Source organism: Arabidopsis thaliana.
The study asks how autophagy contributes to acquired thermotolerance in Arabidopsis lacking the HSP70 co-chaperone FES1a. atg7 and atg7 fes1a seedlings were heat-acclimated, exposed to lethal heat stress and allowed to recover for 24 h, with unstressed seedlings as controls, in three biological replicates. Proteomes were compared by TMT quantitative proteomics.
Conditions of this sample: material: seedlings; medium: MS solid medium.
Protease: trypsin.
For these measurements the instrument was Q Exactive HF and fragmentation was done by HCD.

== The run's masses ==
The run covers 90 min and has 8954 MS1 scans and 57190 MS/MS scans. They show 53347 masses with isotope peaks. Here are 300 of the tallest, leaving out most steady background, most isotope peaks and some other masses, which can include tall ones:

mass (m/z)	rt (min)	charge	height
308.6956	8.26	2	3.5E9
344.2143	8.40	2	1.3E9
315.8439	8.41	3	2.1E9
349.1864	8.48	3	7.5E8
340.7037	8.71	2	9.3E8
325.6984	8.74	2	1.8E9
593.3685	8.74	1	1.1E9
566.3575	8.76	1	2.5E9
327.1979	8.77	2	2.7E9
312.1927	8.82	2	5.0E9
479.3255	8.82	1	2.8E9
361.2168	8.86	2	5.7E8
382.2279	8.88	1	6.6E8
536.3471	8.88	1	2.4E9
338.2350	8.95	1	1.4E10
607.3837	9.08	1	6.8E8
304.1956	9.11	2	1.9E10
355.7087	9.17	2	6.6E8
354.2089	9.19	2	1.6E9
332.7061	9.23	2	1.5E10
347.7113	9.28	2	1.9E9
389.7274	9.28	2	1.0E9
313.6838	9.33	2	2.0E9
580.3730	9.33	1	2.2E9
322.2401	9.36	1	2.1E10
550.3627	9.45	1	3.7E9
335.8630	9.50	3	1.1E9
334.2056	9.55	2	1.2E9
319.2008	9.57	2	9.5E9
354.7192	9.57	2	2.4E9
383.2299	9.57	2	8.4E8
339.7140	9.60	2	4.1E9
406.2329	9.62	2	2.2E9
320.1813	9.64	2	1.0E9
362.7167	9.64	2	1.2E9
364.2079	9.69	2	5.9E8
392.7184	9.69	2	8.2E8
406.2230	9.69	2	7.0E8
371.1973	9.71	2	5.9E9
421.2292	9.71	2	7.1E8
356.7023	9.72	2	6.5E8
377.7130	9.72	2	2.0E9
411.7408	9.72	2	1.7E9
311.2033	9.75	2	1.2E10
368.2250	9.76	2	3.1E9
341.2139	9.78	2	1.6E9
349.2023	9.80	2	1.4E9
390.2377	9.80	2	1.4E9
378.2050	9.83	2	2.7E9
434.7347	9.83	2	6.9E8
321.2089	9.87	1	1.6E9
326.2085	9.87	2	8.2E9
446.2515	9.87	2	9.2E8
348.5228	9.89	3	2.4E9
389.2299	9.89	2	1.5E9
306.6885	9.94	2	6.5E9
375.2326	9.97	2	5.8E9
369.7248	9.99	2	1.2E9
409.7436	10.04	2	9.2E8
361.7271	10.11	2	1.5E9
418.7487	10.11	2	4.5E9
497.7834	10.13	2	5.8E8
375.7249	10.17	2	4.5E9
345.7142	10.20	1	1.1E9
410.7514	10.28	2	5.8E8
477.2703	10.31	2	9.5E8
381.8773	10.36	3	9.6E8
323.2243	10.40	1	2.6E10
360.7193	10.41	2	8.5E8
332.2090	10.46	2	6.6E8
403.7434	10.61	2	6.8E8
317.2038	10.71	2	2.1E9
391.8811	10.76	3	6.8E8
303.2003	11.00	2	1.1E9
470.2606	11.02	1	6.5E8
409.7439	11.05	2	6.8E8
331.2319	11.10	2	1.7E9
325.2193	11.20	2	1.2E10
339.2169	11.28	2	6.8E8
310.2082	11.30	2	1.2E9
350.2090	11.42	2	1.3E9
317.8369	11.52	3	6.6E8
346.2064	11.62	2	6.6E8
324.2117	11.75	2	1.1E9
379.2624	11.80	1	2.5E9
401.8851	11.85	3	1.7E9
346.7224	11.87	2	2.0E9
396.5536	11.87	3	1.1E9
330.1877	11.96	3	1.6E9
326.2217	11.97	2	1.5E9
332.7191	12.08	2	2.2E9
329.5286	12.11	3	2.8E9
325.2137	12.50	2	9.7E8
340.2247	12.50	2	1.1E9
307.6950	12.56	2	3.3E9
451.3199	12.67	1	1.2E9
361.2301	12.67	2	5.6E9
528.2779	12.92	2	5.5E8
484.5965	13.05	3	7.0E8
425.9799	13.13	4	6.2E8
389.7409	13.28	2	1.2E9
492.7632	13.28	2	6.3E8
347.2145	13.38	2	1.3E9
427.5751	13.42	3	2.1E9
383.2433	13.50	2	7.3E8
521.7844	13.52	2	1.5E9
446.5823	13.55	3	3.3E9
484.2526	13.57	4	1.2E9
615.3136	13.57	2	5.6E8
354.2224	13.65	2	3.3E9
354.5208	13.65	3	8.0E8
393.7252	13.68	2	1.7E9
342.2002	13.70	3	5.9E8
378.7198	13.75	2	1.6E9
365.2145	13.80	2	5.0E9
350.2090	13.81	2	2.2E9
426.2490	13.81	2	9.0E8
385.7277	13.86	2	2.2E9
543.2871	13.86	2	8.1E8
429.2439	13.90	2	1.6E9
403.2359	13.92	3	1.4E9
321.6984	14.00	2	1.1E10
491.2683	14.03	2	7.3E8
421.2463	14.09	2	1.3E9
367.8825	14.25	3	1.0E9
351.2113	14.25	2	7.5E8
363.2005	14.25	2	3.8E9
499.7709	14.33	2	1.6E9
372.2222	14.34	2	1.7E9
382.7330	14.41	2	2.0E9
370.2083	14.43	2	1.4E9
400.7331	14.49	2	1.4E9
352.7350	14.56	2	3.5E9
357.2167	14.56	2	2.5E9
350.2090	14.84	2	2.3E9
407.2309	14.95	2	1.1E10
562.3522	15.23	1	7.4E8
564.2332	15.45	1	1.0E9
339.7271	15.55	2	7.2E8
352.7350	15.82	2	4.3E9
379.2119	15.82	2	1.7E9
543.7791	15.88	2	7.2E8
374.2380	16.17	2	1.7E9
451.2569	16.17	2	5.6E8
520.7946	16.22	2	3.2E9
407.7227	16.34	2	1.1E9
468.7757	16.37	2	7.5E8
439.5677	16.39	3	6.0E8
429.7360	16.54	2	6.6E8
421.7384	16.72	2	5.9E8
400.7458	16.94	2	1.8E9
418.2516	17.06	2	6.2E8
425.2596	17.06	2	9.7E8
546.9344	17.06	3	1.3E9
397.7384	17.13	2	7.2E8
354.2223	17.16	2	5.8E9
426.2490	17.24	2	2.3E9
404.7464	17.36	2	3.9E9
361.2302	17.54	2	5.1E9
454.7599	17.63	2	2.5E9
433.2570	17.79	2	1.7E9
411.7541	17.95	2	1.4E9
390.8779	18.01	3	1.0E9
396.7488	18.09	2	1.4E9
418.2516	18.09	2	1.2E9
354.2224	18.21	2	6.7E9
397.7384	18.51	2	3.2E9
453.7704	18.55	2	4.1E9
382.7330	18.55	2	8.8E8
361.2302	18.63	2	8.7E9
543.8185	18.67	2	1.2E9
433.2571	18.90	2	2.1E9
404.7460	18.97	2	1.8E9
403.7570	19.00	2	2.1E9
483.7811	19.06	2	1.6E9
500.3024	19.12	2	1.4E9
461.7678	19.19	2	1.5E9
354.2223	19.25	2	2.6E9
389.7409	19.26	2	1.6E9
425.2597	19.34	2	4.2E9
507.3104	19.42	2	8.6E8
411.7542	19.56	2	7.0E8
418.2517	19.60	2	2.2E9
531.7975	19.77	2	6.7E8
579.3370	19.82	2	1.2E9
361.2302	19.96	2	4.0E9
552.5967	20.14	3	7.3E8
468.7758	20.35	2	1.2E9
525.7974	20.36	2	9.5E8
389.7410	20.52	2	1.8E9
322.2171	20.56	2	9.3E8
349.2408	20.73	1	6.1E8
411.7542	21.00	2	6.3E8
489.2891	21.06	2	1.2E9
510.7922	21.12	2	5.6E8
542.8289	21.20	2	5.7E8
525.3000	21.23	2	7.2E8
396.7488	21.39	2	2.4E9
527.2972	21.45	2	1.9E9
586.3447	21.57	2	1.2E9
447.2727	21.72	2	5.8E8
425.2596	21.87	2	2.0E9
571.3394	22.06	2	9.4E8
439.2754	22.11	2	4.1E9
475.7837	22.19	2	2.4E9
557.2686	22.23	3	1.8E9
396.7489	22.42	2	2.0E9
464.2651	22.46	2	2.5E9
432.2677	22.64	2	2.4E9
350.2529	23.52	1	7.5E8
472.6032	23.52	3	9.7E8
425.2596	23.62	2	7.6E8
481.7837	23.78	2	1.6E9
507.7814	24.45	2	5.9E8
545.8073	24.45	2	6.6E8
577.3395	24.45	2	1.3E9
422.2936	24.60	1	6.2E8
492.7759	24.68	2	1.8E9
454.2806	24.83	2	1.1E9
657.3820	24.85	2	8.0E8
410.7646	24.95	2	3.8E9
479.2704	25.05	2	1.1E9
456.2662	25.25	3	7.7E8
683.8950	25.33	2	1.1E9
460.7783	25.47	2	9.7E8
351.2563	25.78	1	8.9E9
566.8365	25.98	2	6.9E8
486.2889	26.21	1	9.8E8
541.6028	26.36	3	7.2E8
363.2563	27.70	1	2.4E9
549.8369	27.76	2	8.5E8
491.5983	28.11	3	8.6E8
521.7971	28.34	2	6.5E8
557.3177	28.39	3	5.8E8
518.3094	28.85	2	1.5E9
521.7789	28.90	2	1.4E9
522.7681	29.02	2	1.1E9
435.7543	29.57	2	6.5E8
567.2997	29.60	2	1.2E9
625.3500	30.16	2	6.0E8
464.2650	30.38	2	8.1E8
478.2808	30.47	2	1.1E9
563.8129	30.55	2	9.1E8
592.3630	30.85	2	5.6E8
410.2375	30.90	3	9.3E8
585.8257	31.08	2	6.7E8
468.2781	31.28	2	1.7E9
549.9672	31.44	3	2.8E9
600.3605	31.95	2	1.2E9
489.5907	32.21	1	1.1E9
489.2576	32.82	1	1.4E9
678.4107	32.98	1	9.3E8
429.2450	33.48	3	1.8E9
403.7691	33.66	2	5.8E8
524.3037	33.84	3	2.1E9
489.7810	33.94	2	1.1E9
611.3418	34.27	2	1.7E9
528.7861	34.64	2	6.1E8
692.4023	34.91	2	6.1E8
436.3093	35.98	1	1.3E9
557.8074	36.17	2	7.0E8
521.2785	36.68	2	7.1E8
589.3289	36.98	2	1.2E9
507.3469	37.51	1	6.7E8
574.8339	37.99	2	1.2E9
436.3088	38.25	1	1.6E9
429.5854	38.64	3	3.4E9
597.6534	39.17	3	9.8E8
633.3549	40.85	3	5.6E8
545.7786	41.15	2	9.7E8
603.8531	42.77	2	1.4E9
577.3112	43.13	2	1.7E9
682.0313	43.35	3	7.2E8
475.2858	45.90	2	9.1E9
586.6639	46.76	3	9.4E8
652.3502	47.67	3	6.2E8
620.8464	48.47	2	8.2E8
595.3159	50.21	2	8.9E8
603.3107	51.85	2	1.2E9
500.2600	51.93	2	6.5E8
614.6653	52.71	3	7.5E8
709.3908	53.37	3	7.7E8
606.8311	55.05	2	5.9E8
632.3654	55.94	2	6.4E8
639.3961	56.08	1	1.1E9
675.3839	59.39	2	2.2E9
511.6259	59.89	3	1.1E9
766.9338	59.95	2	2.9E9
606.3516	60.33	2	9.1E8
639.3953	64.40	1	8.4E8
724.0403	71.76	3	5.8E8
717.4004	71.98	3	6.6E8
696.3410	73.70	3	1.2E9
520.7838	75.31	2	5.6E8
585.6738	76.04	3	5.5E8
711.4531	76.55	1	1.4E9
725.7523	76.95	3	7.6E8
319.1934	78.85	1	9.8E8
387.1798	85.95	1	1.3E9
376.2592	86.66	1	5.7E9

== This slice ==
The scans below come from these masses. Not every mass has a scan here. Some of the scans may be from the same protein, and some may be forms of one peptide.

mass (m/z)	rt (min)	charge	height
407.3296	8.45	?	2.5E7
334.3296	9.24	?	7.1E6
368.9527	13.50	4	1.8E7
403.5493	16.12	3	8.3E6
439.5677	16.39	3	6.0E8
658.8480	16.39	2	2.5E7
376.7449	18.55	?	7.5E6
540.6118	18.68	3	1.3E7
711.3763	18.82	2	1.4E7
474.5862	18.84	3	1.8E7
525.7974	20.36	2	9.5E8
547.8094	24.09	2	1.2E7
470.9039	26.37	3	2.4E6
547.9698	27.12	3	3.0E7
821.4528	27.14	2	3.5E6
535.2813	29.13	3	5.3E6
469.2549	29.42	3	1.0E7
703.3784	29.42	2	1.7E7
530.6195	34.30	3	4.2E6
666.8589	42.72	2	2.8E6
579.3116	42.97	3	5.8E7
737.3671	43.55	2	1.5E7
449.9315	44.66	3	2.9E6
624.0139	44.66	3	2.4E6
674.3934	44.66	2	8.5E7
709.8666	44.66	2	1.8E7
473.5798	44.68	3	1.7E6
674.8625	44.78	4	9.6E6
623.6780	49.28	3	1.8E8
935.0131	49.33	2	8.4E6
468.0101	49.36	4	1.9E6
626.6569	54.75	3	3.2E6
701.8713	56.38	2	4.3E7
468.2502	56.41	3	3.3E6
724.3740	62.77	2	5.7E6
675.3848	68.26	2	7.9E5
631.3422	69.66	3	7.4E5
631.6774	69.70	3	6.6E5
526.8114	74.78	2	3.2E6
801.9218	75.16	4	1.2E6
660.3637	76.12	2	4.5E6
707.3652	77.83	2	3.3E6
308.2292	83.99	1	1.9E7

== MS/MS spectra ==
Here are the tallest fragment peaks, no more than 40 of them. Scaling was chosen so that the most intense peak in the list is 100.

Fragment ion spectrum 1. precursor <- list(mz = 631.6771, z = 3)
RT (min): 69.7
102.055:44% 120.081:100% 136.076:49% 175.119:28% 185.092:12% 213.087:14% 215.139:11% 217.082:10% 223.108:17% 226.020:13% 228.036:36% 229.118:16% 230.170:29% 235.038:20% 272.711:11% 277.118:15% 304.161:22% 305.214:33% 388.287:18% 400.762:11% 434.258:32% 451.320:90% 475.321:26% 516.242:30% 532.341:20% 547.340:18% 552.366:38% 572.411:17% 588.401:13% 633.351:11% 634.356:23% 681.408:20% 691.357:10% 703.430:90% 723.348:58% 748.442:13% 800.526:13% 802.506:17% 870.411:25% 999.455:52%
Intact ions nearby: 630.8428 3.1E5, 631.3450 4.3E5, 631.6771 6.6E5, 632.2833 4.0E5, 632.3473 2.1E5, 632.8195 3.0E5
Assigned peaks: immonium E at 102.055, immonium F at 120.081, whole tag at 305.214, y1 at 451.320, y2 at 552.366, y3 at 681.408, b4 at 723.348, b5 at 870.411, b6 at 999.455
Shortlist:
#1 (tmtpro)-TDSDFEVLETK(tmtpro) as its M+1 isotope (99%)
Source protein: IQ domain-containing protein IQM1 (IQM1, O82645)

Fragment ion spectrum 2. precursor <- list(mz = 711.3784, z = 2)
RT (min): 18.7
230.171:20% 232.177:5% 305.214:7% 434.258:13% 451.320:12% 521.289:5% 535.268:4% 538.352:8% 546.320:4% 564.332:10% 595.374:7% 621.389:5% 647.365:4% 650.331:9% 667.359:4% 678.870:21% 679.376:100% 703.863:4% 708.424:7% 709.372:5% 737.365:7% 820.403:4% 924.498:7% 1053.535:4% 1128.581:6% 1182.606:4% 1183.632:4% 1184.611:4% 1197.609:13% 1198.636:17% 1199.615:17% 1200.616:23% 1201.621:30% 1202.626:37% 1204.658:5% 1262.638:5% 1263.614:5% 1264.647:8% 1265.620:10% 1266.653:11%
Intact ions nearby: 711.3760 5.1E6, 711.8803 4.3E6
Assigned peaks: whole tag at 305.214, b1 at 434.258, y1 at 451.320, b2 at 521.289, y2 at 538.352, y3-CH4SO at 621.389, b3 at 650.331, p-CH4SO²⁺ at 679.376, y4-CH4SO at 708.424, a4 at 709.372, b4 at 737.365, b5-CH4SO at 820.403, y6-CH4SO at 924.498
Shortlist:
#1 (tmtpro)-ESESM(ox)SK(tmtpro) (90%)
Source protein: Endoplasmin homolog (HSP90-7, Q9STX5)

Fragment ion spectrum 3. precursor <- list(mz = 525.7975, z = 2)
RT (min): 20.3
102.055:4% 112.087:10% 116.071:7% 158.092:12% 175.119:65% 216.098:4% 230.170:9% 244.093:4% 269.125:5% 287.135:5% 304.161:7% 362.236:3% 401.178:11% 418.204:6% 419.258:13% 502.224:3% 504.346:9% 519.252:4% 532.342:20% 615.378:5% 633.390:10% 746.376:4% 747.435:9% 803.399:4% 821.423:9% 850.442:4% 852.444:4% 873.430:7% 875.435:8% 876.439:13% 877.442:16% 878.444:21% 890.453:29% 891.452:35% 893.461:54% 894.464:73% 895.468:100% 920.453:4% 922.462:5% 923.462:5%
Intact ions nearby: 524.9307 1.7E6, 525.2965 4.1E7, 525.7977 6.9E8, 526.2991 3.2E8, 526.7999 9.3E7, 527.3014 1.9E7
Assigned peaks: immonium E at 102.055, immonium R-NH3 at 112.087, y1-NH3 at 158.092, y1 at 175.119, y2-NH3 at 287.135, y2 at 304.161, b1 at 362.236, y3-NH3 at 401.178, y3 at 418.204, b2 at 419.258, y4-NH3 at 502.224, a3 at 504.346, y4 at 519.252, b3 at 532.342, b4-H2O at 615.378, b4 at 633.390, b5 at 747.435
Shortlist:
#1 (tmtpro)-GGLTNER (99%)
Source protein: ATP synthase subunit alpha, mitochondrial (ATPA, P92549)

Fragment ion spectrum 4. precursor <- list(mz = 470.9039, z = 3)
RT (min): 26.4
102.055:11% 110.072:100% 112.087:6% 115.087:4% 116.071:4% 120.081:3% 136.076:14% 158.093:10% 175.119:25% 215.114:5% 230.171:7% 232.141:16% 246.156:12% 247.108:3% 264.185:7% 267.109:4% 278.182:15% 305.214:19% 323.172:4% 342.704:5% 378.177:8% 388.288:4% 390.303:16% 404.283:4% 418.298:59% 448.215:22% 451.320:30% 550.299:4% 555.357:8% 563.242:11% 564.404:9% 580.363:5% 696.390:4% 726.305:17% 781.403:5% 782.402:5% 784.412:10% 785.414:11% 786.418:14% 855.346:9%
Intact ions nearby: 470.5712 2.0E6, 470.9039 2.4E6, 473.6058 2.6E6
Assigned peaks: immonium E at 102.055, immonium H at 110.072, immonium R-NH3 at 112.087, immonium Y at 136.076, y1-NH3 at 158.093, y1 at 175.119, y2-NH3 at 215.114, y2 at 232.141, HE internal at 267.109, b2²⁺ at 278.182, whole tag at 305.214, b3²⁺ at 342.704, a1 at 390.303, b1 at 418.298, y4 at 448.215, b2 at 555.357, y5 at 563.242, y6 at 726.305, y7 at 855.346
Shortlist:
#1 (tmtpro)-LHEYDSEGR as its M+1 isotope (99%)
Source protein: Proteasome assembly chaperone 2 (At3g18940, A0A5S9XDH9)

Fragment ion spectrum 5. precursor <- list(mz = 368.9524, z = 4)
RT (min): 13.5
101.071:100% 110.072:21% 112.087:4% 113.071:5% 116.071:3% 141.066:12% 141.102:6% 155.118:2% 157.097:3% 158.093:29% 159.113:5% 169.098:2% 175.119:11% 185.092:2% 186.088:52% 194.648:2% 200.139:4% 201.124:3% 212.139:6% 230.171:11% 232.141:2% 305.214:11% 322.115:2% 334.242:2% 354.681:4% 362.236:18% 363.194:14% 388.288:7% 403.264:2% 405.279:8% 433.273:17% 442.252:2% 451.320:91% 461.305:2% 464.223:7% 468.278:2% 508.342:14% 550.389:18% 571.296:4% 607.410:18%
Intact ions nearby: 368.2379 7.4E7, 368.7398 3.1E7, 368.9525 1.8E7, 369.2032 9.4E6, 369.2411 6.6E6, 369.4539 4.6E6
Assigned peaks: immonium Q at 101.071, immonium H at 110.072, immonium R-NH3 at 112.087, y1-NH3 at 158.093, y1 at 175.119, whole tag at 305.214, a1 at 334.242, y5-NH3²⁺ at 354.681, b1 at 362.236, y5²⁺ at 363.194, a2 at 405.279, b2 at 433.273, y3-NH3 at 442.252, y7²⁺ at 464.223, y4-NH3 at 571.296
Shortlist:
#1 (tmtpro)-GALSDHEQRR (99%)
Source protein: ATP synthase subunit alpha, mitochondrial (ATPA, P92549)

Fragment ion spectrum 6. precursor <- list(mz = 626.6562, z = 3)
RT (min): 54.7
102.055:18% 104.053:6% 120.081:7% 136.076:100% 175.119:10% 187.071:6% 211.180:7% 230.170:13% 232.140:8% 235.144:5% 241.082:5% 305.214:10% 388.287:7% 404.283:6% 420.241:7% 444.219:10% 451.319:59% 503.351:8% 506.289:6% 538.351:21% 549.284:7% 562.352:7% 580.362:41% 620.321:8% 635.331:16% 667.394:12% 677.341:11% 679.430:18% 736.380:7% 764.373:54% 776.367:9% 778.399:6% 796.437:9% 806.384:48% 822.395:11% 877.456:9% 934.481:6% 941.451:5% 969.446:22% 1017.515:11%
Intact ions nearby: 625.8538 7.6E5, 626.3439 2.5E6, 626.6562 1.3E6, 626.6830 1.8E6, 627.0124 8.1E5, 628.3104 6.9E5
Assigned peaks: immonium E at 102.055, immonium Y at 136.076, GE internal at 187.071, whole tag at 305.214, b1 at 420.241, y1 at 451.319, y2 at 538.351, b2 at 549.284, b3 at 620.321, y3 at 667.394, b4 at 677.341, y4 at 796.437, b5 at 806.384, a6 at 941.451, b6 at 969.446
Shortlist:
#1 (tmtpro)-DEAGEYLEESK(tmtpro) (99%)
Source protein: Endoplasmin homolog (HSP90-7, Q9STX5)
Likely also present: (tmtpro)-GSGEEIGTYVEK(tmtpro), charge 3, m/z 626.34; its peaks: b3 at 506.289, y2 at 580.362, b4 at 635.331, y3 at 679.430, b5 at 764.373, b6 at 877.456, b7 at 934.481

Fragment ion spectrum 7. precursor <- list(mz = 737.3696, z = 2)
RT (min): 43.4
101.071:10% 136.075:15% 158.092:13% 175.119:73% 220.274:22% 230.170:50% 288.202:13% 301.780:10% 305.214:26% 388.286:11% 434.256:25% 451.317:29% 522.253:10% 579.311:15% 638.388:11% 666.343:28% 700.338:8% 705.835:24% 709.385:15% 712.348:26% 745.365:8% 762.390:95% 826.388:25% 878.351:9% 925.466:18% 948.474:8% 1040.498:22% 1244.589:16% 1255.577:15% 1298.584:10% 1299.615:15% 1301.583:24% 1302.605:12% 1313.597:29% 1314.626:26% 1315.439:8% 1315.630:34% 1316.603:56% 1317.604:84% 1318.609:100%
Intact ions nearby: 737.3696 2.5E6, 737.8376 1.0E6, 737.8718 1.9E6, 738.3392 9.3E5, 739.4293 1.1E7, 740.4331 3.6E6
Assigned peaks: immonium Y at 136.075, y1-NH3 at 158.092, y1 at 175.119, y2 at 288.202, whole tag at 305.214, b1 at 434.256, b2-H2O at 579.311, b3 at 712.348, y6-NH3 at 745.365, y6 at 762.390, b4 at 826.388, b5 at 925.466, b8 at 1299.615
Shortlist:
#1 (tmtpro)-EYDNVC(cam)TLR (99%)
Source protein: Trifunctional UDP-glucose 4,6-dehydratase/UDP-4-keto-6-deoxy-D-glucose 3,5-epimerase/UDP-4-keto-L-rhamnose-reductase RHM1 (RHM1, Q9SYM5)

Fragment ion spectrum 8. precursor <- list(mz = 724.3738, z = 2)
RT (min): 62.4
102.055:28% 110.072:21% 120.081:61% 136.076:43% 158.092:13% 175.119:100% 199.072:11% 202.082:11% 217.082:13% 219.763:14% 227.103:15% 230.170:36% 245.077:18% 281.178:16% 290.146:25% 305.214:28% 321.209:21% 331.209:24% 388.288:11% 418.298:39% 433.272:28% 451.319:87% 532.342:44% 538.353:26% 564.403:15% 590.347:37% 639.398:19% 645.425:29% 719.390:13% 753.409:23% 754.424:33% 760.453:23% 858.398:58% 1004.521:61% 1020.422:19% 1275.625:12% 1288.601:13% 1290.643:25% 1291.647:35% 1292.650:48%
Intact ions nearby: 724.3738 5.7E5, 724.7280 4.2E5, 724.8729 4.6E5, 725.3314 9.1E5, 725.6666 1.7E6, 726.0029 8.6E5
Assigned peaks: immonium E at 102.055, immonium Y at 136.076, y1-NH3 at 158.092, y1 at 175.119, y2 at 290.146, whole tag at 305.214, b3 at 590.347, b4 at 753.409, y6 at 858.398
Shortlist:
#1 (tmtpro)-GLDYIYEDR (98%)
Source protein: NAD(P)H-quinone oxidoreductase subunit O, chloroplastic (ndhO, Q9S829)

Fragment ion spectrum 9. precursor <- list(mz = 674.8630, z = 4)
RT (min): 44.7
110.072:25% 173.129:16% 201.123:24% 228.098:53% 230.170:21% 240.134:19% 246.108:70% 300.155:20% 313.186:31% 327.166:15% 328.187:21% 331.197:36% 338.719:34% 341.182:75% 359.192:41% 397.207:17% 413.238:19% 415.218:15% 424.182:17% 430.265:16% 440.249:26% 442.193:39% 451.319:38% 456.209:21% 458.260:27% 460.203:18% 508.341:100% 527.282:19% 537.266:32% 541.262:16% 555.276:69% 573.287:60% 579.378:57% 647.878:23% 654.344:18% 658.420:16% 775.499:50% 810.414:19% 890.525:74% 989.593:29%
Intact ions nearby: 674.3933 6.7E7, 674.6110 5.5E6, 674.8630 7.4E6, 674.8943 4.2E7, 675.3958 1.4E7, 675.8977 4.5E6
Assigned peaks: immonium H at 110.072, y7³⁺ at 397.207, y1 at 451.319, b6²⁺ at 647.878, y4 at 810.414
Shortlist:
#1 (tmtpro)-K(tmtpro)LAEEDPDEIHDDEK(tmtpro) as its M+1 isotope (45%)
#2 (tmtpro)-M(ox)SFPVVATSFGVSQSGSQAGK(tmtpro) (10%)
Source protein: Endoplasmin homolog (HSP90-7, Q9STX5), if the peptide is right

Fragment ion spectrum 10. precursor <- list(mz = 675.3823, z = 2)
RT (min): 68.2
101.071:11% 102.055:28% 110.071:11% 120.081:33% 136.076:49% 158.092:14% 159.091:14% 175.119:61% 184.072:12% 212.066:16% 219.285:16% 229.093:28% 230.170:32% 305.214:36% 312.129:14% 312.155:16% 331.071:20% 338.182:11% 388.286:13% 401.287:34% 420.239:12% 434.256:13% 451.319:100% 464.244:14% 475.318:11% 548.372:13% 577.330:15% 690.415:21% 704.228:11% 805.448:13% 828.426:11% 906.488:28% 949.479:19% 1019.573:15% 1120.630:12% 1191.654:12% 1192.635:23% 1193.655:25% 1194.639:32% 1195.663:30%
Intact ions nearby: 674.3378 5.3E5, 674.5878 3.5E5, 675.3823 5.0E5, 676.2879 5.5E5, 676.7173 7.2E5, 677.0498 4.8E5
Assigned peaks: immonium E at 102.055, y1-NH3 at 158.092, y1 at 175.119, whole tag at 305.214, y3 at 401.287, b1 at 434.256, b6 at 949.479
Shortlist:
#1 (tmtpro)-ESLADELLR (60%)
Source protein: ARF guanine-nucleotide exchange factor GNOM (GN, Q42510), if the peptide is right

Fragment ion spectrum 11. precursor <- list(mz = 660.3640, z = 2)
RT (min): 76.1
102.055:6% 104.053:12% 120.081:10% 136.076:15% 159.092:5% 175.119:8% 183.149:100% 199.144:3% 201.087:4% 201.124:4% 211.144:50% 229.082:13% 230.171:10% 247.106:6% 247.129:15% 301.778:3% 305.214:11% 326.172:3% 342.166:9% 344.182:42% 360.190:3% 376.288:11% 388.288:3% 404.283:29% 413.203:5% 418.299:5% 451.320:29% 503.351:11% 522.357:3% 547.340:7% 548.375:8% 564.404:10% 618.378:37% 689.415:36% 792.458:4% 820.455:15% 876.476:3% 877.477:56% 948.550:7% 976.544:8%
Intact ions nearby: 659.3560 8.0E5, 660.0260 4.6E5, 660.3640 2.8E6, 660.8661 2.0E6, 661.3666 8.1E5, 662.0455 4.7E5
Assigned peaks: immonium M at 104.053, PI-CO internal at 183.149, PI internal at 211.144, y2 at 247.129, whole tag at 305.214, y3-H2O at 326.172, y3 at 344.182, a1 at 376.288, b1 at 404.283, b2 at 503.351, b3 at 618.378, b4 at 689.415, a5 at 792.458, b5 at 820.455, b6 at 877.477, a7 at 948.550, b7 at 976.544
Shortlist:
#1 (tmtpro)-VVDAMGVPID (99%)
Source protein: ATP synthase subunit alpha, mitochondrial (ATPA, P92549)

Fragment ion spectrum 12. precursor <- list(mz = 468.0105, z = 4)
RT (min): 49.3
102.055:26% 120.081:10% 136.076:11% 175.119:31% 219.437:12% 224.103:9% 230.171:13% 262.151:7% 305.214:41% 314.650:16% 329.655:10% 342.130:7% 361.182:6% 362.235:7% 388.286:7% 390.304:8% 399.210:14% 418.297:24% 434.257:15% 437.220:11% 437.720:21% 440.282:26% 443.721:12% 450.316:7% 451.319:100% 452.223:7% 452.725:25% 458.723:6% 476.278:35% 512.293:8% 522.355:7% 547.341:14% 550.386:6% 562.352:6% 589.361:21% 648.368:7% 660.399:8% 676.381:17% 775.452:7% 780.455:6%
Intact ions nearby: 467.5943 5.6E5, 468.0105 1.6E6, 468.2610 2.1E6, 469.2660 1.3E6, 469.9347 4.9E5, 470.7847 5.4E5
Assigned peaks: immonium E at 102.055, whole tag at 305.214, b1 at 362.235, y1 at 451.319, b2 at 476.278, y2 at 550.386, b3 at 589.361, b4 at 660.399
Shortlist:
#1 (tmtpro)-GNLASENVDDVK(tmtpro) (99%)
Source protein: Endoplasmin homolog (HSP90-7, Q9STX5)

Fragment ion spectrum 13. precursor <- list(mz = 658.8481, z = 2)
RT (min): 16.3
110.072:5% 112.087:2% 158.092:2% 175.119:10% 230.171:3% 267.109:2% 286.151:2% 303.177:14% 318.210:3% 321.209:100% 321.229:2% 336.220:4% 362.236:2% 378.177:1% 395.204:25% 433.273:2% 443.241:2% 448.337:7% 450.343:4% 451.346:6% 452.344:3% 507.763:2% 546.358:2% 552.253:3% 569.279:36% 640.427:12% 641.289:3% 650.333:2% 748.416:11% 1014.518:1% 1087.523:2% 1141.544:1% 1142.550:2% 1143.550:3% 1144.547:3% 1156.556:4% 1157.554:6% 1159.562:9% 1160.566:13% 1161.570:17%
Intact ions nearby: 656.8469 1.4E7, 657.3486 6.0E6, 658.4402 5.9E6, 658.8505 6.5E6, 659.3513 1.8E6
Relative to scan 5, this peptide measures about 156.10 Da lighter. Recurring here: that scan's b1, b2 and y1.
Assigned peaks: immonium H at 110.072, immonium R-NH3 at 112.087, y1-NH3 at 158.092, y1 at 175.119, y2-NH3 at 286.151, y2 at 303.177, b1 at 362.236, b2 at 433.273, b6²⁺ at 443.241, b7²⁺ at 507.763, b3 at 546.358, y4-NH3 at 552.253, y4 at 569.279, p-NH3²⁺ at 650.333, b5 at 748.416, b7 at 1014.518
Shortlist:
#1 (tmtpro)-GALSDHEQR (99%)
Source protein: ATP synthase subunit alpha, mitochondrial (ATPA, P92549)

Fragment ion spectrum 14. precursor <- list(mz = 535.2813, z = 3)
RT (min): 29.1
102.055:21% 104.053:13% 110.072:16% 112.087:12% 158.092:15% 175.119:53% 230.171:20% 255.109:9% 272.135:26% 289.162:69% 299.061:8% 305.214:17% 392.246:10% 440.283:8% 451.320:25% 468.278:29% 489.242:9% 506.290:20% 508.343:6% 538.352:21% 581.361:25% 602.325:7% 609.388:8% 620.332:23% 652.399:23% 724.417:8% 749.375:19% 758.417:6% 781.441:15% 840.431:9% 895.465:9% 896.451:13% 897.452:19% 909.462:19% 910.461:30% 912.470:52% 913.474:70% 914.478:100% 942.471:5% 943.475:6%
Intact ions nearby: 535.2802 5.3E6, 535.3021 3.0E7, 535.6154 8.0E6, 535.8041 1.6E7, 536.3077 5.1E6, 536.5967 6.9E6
Assigned peaks: immonium E at 102.055, immonium M at 104.053, whole tag at 305.214, b1 at 392.246, y1 at 451.320, b2 at 506.290, y2 at 538.352, b3-H2O at 602.325, y3 at 609.388, b3 at 620.332, y4 at 724.417, b4 at 749.375
Shortlist:
#1 (tmtpro)-SNNEMDASK(tmtpro) (99%)
Source protein: Trifunctional UDP-glucose 4,6-dehydratase/UDP-4-keto-6-deoxy-D-glucose 3,5-epimerase/UDP-4-keto-L-rhamnose-reductase RHM1 (RHM1, Q9SYM5)

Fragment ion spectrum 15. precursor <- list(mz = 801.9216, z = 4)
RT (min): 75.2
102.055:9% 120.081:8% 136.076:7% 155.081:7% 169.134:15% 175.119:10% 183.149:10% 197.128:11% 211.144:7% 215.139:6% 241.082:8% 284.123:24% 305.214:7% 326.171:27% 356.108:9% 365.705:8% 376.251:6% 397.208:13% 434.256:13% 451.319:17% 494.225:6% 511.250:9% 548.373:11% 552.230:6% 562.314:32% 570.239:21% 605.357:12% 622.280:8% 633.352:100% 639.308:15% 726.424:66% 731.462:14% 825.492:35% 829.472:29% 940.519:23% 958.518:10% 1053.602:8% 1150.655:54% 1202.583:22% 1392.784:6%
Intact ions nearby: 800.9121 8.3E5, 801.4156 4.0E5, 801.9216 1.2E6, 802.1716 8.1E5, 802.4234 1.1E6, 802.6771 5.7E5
Assigned peaks: immonium E at 102.055, PG internal at 155.081, PV-CO internal at 169.134, y1 at 175.119, PI-CO internal at 183.149, PV internal at 197.128, PI internal at 211.144, IT internal at 215.139, PGE internal at 284.123, whole tag at 305.214, PVE internal at 326.171, APVE internal at 397.208, b1 at 434.256, PGELN internal at 511.250, b2 at 562.314, PVEED internal at 570.239, a3 at 605.357, b3 at 633.352, PGELNQ internal at 639.308, y6 at 726.424, y7 at 825.492, b5 at 829.472, y8 at 940.519, b6 at 958.518, y9 at 1053.602, y10 at 1150.655, b8 at 1202.583
Shortlist:
#1 (tmtpro)-EQAPVEEDITPGELNQPIDVPQLNVR (99%)
Source protein: hypothetical protein (At2g45010, A0A178VV31)

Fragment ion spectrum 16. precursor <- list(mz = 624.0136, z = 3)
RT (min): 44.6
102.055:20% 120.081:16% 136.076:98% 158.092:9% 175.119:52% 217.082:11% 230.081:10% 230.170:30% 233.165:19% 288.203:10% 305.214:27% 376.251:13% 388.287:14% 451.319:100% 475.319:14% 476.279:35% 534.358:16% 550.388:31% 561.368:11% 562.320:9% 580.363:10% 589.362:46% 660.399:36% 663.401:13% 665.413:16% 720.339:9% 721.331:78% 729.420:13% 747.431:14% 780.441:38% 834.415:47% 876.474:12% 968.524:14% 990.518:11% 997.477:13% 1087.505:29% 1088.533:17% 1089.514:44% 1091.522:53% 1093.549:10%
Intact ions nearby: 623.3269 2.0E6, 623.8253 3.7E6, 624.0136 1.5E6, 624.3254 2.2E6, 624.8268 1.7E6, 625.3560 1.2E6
Assigned peaks: immonium E at 102.055, whole tag at 305.214, y1 at 451.319, b2 at 476.279, y2 at 550.388, a3 at 561.368, b3 at 589.362, b4 at 660.399, y3 at 665.413, b5-H2O at 729.420, b5 at 747.431, y4 at 780.441, b6 at 876.474, b7 at 990.518
Shortlist:
#1 (tmtpro)-GNLASENVDDVK(tmtpro) as its M+1 isotope (99%)
Source protein: Endoplasmin homolog (HSP90-7, Q9STX5)

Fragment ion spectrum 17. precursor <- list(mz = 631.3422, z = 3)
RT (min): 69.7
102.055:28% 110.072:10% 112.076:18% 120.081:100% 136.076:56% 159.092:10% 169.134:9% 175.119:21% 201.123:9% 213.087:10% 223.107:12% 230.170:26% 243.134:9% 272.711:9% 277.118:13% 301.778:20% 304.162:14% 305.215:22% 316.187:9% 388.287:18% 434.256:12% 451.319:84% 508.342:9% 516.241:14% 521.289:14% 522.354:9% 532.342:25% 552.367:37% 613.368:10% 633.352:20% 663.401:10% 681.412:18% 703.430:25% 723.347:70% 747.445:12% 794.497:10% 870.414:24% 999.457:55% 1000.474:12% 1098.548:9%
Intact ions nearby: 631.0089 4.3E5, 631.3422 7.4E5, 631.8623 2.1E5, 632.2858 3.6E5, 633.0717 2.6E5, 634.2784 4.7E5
Assigned peaks: immonium E at 102.055, immonium F at 120.081, LE internal at 243.134, FE internal at 277.118, whole tag at 305.215, y1 at 451.319, b2 at 521.289, y2 at 552.367, y3-H2O at 663.401, y3 at 681.412, b4 at 723.347, y4 at 794.497, b5 at 870.414, b6 at 999.457
Shortlist:
#1 (tmtpro)-TDSDFEVLETK(tmtpro) (99%)
Source protein: IQ domain-containing protein IQM1 (IQM1, O82645)

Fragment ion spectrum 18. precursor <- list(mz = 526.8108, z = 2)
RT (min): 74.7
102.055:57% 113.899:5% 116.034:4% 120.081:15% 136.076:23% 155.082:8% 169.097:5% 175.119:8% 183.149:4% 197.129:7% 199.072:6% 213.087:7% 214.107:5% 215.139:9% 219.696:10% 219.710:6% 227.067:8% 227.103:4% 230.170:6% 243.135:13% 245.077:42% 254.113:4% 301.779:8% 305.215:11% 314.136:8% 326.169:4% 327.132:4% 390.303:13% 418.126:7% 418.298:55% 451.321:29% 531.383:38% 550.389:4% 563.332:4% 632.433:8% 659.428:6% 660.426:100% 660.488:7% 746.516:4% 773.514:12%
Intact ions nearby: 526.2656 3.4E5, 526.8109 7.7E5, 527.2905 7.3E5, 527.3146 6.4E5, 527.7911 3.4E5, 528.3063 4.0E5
Assigned peaks: none made
Shortlist: unassigned

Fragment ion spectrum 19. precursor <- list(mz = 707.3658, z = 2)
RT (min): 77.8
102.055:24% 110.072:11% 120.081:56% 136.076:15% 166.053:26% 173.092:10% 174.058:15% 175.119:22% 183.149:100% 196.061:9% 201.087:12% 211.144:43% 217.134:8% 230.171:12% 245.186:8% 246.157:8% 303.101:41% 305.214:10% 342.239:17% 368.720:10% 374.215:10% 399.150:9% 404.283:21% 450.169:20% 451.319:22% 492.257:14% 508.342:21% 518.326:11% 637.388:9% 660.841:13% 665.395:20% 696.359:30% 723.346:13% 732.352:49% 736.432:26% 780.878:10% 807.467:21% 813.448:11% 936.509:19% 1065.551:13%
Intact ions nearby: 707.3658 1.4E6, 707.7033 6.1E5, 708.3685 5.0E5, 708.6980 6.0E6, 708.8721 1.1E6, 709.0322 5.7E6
Assigned peaks: immonium E at 102.055, immonium F at 120.081, b1 at 174.058, b2 at 303.101, whole tag at 305.214, b3 at 450.169, y1 at 451.319, y2 at 508.342, y3 at 637.388
Shortlist:
#1 (ac)-MEFVVEEGK(tmtpro) (99%)
Source protein: Proteasome assembly chaperone 2 (At3g18940, A0A5S9XDH9)

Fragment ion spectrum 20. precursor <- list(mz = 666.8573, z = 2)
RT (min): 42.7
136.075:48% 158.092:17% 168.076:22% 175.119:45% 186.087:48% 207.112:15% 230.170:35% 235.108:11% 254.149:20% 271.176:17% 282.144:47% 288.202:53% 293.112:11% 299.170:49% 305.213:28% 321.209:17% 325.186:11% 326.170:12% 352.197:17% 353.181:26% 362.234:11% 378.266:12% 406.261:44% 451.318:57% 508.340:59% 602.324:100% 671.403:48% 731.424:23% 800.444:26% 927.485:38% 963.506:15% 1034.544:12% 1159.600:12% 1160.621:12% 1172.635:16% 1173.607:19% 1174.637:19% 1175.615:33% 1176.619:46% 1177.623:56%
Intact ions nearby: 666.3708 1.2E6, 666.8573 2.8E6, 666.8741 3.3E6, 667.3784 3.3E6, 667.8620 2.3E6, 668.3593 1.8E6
Assigned peaks: immonium Y at 136.075, a2 at 158.092, b2-H2O at 168.076, b2 at 186.087, AY-CO internal at 207.112, AY internal at 235.108, a3 at 271.176, b3-NH3 at 282.144, YE internal at 293.112, b3 at 299.170, whole tag at 305.213, b4-H2O at 352.197, b4-NH3 at 353.181, y1 at 451.318, y2 at 508.340, y3 at 671.403, y4 at 800.444, y5 at 963.506, y6 at 1034.544
Shortlist:
#1 QGIAYEYGK(tmtpro) (99%)
Source protein: Trifunctional UDP-glucose 4,6-dehydratase/UDP-4-keto-6-deoxy-D-glucose 3,5-epimerase/UDP-4-keto-L-rhamnose-reductase RHM1 (RHM1, Q9SYM5)

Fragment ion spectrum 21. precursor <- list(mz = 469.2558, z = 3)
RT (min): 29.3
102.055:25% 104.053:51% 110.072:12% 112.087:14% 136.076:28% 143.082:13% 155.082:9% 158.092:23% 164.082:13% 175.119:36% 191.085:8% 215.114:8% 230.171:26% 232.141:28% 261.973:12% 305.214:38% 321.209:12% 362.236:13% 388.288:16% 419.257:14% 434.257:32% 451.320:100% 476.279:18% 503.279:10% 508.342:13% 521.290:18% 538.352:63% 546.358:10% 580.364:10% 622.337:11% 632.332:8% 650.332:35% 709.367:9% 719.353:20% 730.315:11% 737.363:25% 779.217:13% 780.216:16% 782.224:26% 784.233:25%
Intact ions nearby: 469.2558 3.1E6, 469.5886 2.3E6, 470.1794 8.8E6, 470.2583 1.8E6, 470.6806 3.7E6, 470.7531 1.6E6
Compared with scan 2, the neutral mass is about 16.00 Da lighter. Shared peaks include scan 2's b1, b2, b3, b4, y1 and y2.
Assigned peaks: immonium E at 102.055, immonium M at 104.053, whole tag at 305.214, b1 at 434.257, y1 at 451.320, b2-H2O at 503.279, b2 at 521.290, y2 at 538.352, a3 at 622.337, b3 at 650.332, a4 at 709.367, b4-H2O at 719.353, b4 at 737.363
Shortlist:
#1 (tmtpro)-ESESMSK(tmtpro) (95%)
Source protein: Endoplasmin homolog (HSP90-7, Q9STX5)

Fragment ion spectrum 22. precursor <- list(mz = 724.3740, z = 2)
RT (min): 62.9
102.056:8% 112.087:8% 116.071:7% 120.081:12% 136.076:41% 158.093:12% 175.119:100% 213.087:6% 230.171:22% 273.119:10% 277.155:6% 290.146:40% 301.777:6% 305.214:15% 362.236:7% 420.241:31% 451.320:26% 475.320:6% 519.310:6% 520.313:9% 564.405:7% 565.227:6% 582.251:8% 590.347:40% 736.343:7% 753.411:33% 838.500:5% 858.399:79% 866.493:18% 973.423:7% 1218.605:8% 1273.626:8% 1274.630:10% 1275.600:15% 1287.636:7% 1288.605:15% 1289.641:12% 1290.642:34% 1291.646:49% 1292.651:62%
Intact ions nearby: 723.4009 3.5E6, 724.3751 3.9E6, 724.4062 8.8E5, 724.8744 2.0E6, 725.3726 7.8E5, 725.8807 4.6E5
The same precursor as scan 8. The peaks in common include scan 8's b3, b4, y1, y2 and y6.
Assigned peaks: immonium E at 102.056, immonium R-NH3 at 112.087, immonium Y at 136.076, y1-NH3 at 158.093, y1 at 175.119, y2-NH3 at 273.119, YI internal at 277.155, y2 at 290.146, whole tag at 305.214, b1 at 362.236, b2 at 475.320, y4-NH3 at 565.227, y4 at 582.251, b3 at 590.347, b4 at 753.411, a5 at 838.500, y6 at 858.399, b5 at 866.493, y7 at 973.423, b8 at 1273.626, b8+i at 1274.630
Shortlist:
#1 (tmtpro)-GLDYIYEDR (99%)
Source protein: NAD(P)H-quinone oxidoreductase subunit O, chloroplastic (ndhO, Q9S829)

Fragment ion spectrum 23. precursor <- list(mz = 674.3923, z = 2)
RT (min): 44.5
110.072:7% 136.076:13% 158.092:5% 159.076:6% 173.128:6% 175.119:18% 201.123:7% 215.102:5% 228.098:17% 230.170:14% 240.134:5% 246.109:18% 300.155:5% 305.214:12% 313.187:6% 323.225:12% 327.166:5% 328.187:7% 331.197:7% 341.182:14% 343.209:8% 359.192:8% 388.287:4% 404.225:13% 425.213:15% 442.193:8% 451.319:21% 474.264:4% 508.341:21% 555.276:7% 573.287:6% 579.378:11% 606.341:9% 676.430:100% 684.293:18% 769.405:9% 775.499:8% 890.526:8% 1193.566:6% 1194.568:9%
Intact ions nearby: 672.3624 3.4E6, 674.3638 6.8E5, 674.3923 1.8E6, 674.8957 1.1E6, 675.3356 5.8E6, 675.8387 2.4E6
Assigned peaks: b2 at 159.076, SI-CO internal at 173.128, SI internal at 201.123, VD internal at 215.102, b3-H2O at 228.098, b3 at 246.109, whole tag at 305.214, IVD internal at 328.187, a4 at 331.197, b4-H2O at 341.182, b4 at 359.192, y1 at 451.319, y2 at 508.341, b6-H2O at 555.276, b6 at 573.287, y3 at 579.378, y4 at 676.430, b8 at 769.405, y5 at 775.499, y6 at 890.526
Shortlist:
#1 TGSIVDVPAGK(tmtpro) (99%)
Source protein: ATP synthase subunit alpha, mitochondrial (ATPA, P92549)

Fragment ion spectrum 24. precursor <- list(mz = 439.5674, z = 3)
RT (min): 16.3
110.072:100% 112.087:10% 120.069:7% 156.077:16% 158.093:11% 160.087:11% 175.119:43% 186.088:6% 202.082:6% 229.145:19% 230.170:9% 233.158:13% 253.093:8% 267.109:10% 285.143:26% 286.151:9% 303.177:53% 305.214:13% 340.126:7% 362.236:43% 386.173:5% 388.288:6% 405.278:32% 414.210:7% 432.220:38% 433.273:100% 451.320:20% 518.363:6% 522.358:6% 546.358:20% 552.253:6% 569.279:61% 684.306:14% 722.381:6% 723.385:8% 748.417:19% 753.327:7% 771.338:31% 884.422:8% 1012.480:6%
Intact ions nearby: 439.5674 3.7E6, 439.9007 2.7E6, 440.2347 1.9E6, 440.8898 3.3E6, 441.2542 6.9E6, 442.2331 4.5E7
Same neutral mass as scan 13, at another charge and at about the same time. Recurring here: scan 13's b1, b2, b3, b5, y1, y2 and y4.
Assigned peaks: immonium H at 110.072, immonium R-NH3 at 112.087, y1-NH3 at 158.093, y1 at 175.119, DH internal at 253.093, HE internal at 267.109, y4²⁺ at 285.143, y2-NH3 at 286.151, y2 at 303.177, whole tag at 305.214, SDH internal at 340.126, b1 at 362.236, y6²⁺ at 386.173, a2 at 405.278, y3-H2O at 414.210, y3 at 432.220, b2 at 433.273, a3 at 518.363, b3 at 546.358, y4-NH3 at 552.253, y4 at 569.279, y5 at 684.306, b5 at 748.417, y6-H2O at 753.327, y6 at 771.338, y7 at 884.422
Shortlist:
#1 (tmtpro)-GALSDHEQR (99%)
Source protein: ATP synthase subunit alpha, mitochondrial (ATPA, P92549)

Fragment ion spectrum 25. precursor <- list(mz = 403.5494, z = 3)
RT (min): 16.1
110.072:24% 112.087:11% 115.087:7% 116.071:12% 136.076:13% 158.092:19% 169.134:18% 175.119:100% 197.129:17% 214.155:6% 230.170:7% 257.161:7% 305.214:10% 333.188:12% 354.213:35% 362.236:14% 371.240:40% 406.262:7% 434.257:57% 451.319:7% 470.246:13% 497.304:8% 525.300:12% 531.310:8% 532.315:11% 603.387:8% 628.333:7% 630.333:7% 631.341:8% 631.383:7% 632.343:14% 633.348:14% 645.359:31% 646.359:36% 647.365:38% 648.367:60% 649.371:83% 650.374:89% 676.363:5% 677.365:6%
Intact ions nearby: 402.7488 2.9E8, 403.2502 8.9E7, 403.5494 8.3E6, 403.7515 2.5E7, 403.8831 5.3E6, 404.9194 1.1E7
Assigned peaks: immonium H at 110.072, immonium R-NH3 at 112.087, immonium Y at 136.076, y1-NH3 at 158.092, y1 at 175.119, whole tag at 305.214, y3 at 333.188, b1 at 362.236, y4 at 470.246, a2 at 497.304, b2 at 525.300
Shortlist:
#1 (tmtpro)-GYVDHSAR (99%)
Source protein: Uncharacterized protein (At5g25590, A0A178UHX9)

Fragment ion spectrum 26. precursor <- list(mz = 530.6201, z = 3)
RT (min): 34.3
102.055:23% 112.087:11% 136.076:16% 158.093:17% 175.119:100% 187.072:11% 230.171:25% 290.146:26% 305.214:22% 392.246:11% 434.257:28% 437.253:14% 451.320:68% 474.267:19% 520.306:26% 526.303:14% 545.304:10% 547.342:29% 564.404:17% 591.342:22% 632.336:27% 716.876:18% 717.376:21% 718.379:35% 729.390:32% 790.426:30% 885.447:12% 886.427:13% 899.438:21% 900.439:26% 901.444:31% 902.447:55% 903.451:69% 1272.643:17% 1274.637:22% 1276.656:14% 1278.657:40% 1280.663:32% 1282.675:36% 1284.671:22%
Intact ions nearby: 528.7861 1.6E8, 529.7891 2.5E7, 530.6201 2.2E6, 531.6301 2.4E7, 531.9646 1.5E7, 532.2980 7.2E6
Assigned peaks: immonium E at 102.055, immonium R-NH3 at 112.087, y1-NH3 at 158.093, y1 at 175.119, whole tag at 305.214, b1 at 434.257, y4 at 474.267, y5 at 545.304, b2 at 547.342, y6 at 632.336, y7 at 729.390, b5 at 790.426
Shortlist:
#1 (tmtpro)-EIAGDAPSAPTTR (99%)
Source protein: Phosphatidate cytidylyltransferase 2 (CDS2, O49639)

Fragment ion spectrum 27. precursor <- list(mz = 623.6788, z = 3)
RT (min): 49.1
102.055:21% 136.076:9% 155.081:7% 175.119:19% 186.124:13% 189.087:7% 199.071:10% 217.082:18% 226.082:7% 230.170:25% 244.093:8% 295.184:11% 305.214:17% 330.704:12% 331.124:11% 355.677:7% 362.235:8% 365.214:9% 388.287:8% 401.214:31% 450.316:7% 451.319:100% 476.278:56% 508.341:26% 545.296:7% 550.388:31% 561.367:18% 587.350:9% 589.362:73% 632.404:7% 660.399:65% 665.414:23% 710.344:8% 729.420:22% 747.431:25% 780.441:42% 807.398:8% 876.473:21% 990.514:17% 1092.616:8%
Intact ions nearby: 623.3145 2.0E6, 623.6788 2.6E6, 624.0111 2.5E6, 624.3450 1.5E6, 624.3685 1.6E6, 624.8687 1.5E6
The same neutral mass as scan 12, in a different charge state and at about the same time. The peaks in common include scan 12's b1, b2, b3, b4, y1 and y2.
Assigned peaks: immonium E at 102.055, SE-CO internal at 189.087, SE-H2O internal at 199.071, SE internal at 217.082, EN-H2O internal at 226.082, EN internal at 244.093, whole tag at 305.214, SEN internal at 331.124, b1 at 362.235, y1 at 451.319, b2 at 476.278, y2 at 550.388, a3 at 561.367, b3 at 589.362, a4 at 632.404, b4 at 660.399, y3 at 665.414, b5-H2O at 729.420, b5 at 747.431, y4 at 780.441, b6 at 876.473, b7 at 990.514
Shortlist:
#1 (tmtpro)-GNLASENVDDVK(tmtpro) (99%)
Source protein: Endoplasmin homolog (HSP90-7, Q9STX5)

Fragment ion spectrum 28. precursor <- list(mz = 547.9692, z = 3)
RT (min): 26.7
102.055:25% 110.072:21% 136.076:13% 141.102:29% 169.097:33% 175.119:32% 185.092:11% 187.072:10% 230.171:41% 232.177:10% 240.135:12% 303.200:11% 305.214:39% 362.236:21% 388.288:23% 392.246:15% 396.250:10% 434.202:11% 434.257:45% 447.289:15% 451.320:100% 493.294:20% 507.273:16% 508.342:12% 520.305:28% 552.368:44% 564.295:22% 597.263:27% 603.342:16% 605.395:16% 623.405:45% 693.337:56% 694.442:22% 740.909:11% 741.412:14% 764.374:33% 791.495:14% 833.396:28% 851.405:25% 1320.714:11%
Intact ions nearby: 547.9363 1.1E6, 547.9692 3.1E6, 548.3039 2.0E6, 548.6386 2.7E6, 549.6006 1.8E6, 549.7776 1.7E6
Assigned peaks: immonium E at 102.055, PA-CO internal at 141.102, PA internal at 169.097, SP internal at 185.092, GE internal at 187.072, PAA internal at 240.135, y3-H2O²⁺ at 303.200, whole tag at 305.214, b1 at 392.246, y5²⁺ at 396.250, y1 at 451.320, b2 at 507.273, y2 at 552.368, b3 at 564.295, y3-H2O at 605.395, y3 at 623.405, b4 at 693.337, y4 at 694.442, b5 at 764.374, y5 at 791.495, b6-H2O at 833.396, b6 at 851.405
Shortlist:
#1 (tmtpro)-SDGEASPAATK(tmtpro) (99%)
Source protein: NAD(P)H-quinone oxidoreductase subunit O, chloroplastic (ndhO, Q9S829)

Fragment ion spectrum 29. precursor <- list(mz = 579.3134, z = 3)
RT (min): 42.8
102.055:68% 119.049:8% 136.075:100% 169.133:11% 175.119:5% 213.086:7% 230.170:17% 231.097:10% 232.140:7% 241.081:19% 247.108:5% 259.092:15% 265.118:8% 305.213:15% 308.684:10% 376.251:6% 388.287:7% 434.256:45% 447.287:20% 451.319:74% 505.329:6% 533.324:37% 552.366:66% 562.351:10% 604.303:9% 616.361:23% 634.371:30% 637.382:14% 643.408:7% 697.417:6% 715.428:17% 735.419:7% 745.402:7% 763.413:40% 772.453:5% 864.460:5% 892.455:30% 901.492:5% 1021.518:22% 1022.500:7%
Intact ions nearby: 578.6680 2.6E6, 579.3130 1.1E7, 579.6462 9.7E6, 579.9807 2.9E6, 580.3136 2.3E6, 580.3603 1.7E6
Assigned peaks: immonium E at 102.055, immonium Y at 136.075, TE-H2O internal at 213.086, TE internal at 231.097, EE-H2O internal at 241.081, YT-H2O internal at 247.108, EE internal at 259.092, YT internal at 265.118, whole tag at 305.213, b1 at 434.256, y1 at 451.319, a2 at 505.329, b2 at 533.324, y2 at 552.366, b3-H2O at 616.361, b3 at 634.371, y3-H2O at 697.417, y3 at 715.428, a4 at 735.419, b4-H2O at 745.402, b4 at 763.413, a5 at 864.460, b5 at 892.455
Shortlist:
#1 (tmtpro)-EVTEEEYTK(tmtpro) (99%)
Source protein: Endoplasmin homolog (HSP90-7, Q9STX5)
Likely also present: (tmtpro)-AAPVEEPVGEK(tmtpro), charge 3, m/z 578.67; its peaks: b2 at 447.287, y3 at 637.382, b4 at 643.408, b5 at 772.453, b6 at 901.492

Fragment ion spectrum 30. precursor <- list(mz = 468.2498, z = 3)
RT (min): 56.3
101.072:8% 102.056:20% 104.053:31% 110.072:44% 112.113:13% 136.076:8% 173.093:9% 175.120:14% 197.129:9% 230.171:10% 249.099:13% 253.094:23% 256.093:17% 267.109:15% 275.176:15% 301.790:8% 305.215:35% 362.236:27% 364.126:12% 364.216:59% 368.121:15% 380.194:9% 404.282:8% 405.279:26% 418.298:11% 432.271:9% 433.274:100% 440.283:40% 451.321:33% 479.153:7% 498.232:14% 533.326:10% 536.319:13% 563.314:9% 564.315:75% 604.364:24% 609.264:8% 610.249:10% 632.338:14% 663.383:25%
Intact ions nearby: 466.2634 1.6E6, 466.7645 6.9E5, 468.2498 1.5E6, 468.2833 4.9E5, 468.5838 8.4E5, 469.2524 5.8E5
Assigned peaks: immonium E at 102.056, immonium M at 104.053, immonium H at 110.072, EH-H2O internal at 249.099, HD internal at 253.094, EH internal at 267.109, whole tag at 305.215, b1 at 362.236, IEH internal at 380.194, a2 at 405.279, b2 at 433.274, y4 at 498.232, a3 at 536.319, b3 at 564.315, y5-H2O at 609.264, y5-NH3 at 610.249, b4 at 663.383
Shortlist:
#1 (tmtpro)-GAMVIEHDNL (98%)
Source protein: Photosynthetic NDH subunit of subcomplex B 2, chloroplastic (PNSB2, Q94AQ8)

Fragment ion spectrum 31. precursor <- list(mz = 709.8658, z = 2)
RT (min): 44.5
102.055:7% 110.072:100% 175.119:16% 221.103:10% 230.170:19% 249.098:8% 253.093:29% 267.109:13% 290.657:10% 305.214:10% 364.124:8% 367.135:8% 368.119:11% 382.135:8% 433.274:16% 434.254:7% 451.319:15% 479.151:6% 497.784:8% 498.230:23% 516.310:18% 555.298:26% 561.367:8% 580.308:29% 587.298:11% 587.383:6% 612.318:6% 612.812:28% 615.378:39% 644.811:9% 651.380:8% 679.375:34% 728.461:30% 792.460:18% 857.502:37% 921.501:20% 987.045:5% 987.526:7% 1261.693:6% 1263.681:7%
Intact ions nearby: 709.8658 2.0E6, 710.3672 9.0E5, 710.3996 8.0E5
Against scan 30, this peptide measures about 15.99 Da heavier. Recurring here: that scan's b2 and y4. Moved by the same mass: that scan's b3 to 580.308, b4 to 679.375.
Assigned peaks: immonium E at 102.055, immonium H at 110.072, whole tag at 305.214, EHD-H2O internal at 364.124, HDN internal at 367.135, EHD internal at 382.135, b2 at 433.274, y4 at 498.230, b3-CH4SO at 516.310, b3 at 580.308, b8²⁺ at 587.298, b4-CH4SO at 615.378, a4 at 651.380, b4 at 679.375, b5-CH4SO at 728.461, b5 at 792.460, b6-CH4SO at 857.502, b6 at 921.501
Shortlist:
#1 (tmtpro)-GAM(ox)VIEHDNL (99%)
Source protein: Photosynthetic NDH subunit of subcomplex B 2, chloroplastic (PNSB2, Q94AQ8)

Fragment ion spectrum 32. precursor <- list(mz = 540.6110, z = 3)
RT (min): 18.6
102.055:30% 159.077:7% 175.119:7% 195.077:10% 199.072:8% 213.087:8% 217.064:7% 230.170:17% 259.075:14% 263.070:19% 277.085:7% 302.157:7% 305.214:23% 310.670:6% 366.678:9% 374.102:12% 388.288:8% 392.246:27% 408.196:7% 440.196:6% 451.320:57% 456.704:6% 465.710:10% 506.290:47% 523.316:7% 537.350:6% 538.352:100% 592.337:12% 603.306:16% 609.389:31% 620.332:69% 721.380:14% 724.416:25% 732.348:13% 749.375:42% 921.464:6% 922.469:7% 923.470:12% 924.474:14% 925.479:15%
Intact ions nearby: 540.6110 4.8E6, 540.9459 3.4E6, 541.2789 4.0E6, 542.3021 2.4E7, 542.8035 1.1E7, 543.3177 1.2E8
Relative to scan 14, the neutral mass is about 15.99 Da heavier. Recurring here: that scan's b1, b2, b3, b4, y1, y2, y3 and y4.
Assigned peaks: immonium E at 102.055, AS internal at 159.077, EM(ox)-H2O internal at 259.075, M(ox)D internal at 263.070, EM(ox) internal at 277.085, whole tag at 305.214, b1 at 392.246, y1 at 451.320, b2 at 506.290, y2 at 538.352, a3 at 592.337, b3-NH3 at 603.306, y3 at 609.389, b3 at 620.332, a4 at 721.380, y4 at 724.416, b4-NH3 at 732.348, b4 at 749.375
Shortlist:
#1 (tmtpro)-SNNEM(ox)DASK(tmtpro) (99%)
Source protein: Trifunctional UDP-glucose 4,6-dehydratase/UDP-4-keto-6-deoxy-D-glucose 3,5-epimerase/UDP-4-keto-L-rhamnose-reductase RHM1 (RHM1, Q9SYM5)

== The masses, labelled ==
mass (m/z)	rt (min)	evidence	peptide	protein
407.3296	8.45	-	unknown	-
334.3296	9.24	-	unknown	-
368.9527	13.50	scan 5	(tmtpro)-GALSDHEQRR	ATPA
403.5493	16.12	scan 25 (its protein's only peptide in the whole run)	(tmtpro)-GYVDHSAR	Uncharacterized protein (A0A178UHX9) (rests on one peptide)
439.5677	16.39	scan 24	(tmtpro)-GALSDHEQR	ATPA
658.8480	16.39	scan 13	(tmtpro)-GALSDHEQR	ATPA
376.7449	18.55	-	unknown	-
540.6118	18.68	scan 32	(tmtpro)-SNNEM(ox)DASK(tmtpro)	RHM1
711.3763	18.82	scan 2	(tmtpro)-ESESM(ox)SK(tmtpro)	HSP90-7
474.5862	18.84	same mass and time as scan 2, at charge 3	(tmtpro)-ESESM(ox)SK(tmtpro)	HSP90-7
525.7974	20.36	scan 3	(tmtpro)-GGLTNER	ATPA
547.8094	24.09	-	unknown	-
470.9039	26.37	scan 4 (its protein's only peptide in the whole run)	(tmtpro)-LHEYDSEGR as its M+1 isotope	Proteasome assembly chaperone 2 (A0A5S9XDH9) (rests on one peptide)
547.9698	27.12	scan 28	(tmtpro)-SDGEASPAATK(tmtpro)	ndhO
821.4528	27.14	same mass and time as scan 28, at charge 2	(tmtpro)-SDGEASPAATK(tmtpro)	ndhO
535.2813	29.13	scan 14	(tmtpro)-SNNEMDASK(tmtpro)	RHM1
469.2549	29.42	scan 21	(tmtpro)-ESESMSK(tmtpro)	HSP90-7
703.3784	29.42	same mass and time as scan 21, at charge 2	(tmtpro)-ESESMSK(tmtpro)	HSP90-7
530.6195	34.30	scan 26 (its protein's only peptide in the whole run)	(tmtpro)-EIAGDAPSAPTTR	CDS2 (rests on one peptide)
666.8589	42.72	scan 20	QGIAYEYGK(tmtpro)	RHM1
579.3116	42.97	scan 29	(tmtpro)-EVTEEEYTK(tmtpro)	HSP90-7
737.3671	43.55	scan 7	(tmtpro)-EYDNVC(cam)TLR	RHM1
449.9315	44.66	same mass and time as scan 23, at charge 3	TGSIVDVPAGK(tmtpro)	ATPA
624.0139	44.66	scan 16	(tmtpro)-GNLASENVDDVK(tmtpro) as its M+1 isotope	HSP90-7
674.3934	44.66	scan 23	TGSIVDVPAGK(tmtpro)	ATPA
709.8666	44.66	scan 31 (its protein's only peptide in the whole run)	(tmtpro)-GAM(ox)VIEHDNL	PNSB2 (rests on one peptide)
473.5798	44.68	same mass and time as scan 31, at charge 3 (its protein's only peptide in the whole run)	(tmtpro)-GAM(ox)VIEHDNL	PNSB2 (rests on one peptide)
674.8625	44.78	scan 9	(tmtpro)-K(tmtpro)LAEEDPDEIHDDEK(tmtpro) as its M+1 isotope (only a guess)	HSP90-7, if the peptide is right
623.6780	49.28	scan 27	(tmtpro)-GNLASENVDDVK(tmtpro)	HSP90-7
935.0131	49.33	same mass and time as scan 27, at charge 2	(tmtpro)-GNLASENVDDVK(tmtpro)	HSP90-7
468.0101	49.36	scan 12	(tmtpro)-GNLASENVDDVK(tmtpro)	HSP90-7
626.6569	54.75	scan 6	(tmtpro)-DEAGEYLEESK(tmtpro)	HSP90-7
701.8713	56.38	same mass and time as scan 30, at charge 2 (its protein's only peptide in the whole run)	(tmtpro)-GAMVIEHDNL	PNSB2 (rests on one peptide)
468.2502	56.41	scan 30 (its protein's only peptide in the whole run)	(tmtpro)-GAMVIEHDNL	PNSB2 (rests on one peptide)
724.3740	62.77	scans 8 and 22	(tmtpro)-GLDYIYEDR	ndhO
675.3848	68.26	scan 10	(tmtpro)-ESLADELLR (uncertain)	GN, if the peptide is right
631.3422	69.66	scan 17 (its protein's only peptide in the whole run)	(tmtpro)-TDSDFEVLETK(tmtpro)	IQM1 (rests on one peptide)
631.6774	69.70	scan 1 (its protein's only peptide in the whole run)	(tmtpro)-TDSDFEVLETK(tmtpro) as its M+1 isotope	IQM1 (rests on one peptide)
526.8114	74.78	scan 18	unknown	-
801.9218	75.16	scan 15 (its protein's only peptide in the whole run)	(tmtpro)-EQAPVEEDITPGELNQPIDVPQLNVR	hypothetical protein (A0A178VV31) (rests on one peptide)
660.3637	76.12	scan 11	(tmtpro)-VVDAMGVPID	ATPA
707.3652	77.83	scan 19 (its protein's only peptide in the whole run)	(ac)-MEFVVEEGK(tmtpro)	Proteasome assembly chaperone 2 (A0A5S9XDH9) (rests on one peptide)
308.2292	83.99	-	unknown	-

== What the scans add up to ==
- Scans 2, 6, 12, 16, 21, 27 and 29: 4 peptides of Endoplasmin homolog (HSP90-7, Q9STX5). These scans cover residues 63-69, 254-264, 354-362 and 650-661 of its 823 residues. Scan 9 may belong here too.
- Scans 3, 5, 11, 13, 23 and 24: 5 peptides of ATP synthase subunit alpha, mitochondrial (ATPA, P92549). These scans cover residues 93-103, 109-118, 121-130 and 485-491 of its 507 residues.
- Scans 4 and 19: 2 peptides of Proteasome assembly chaperone 2 (At3g18940, A0A5S9XDH9). These scans cover residues 1-9 and 162-170 of its 281 residues.
- Scans 7, 14, 20 and 32: 3 peptides of Trifunctional UDP-glucose 4,6-dehydratase/UDP-4-keto-6-deoxy-D-glucose 3,5-epimerase/UDP-4-keto-L-rhamnose-reductase RHM1 (RHM1, Q9SYM5). These scans cover residues 407-415, 529-537 and 635-643 of its 669 residues.
- Scans 8, 22 and 28: 2 peptides of NAD(P)H-quinone oxidoreductase subunit O, chloroplastic (ndhO, Q9S829). These scans cover residues 52-62 and 105-113 of its 158 residues.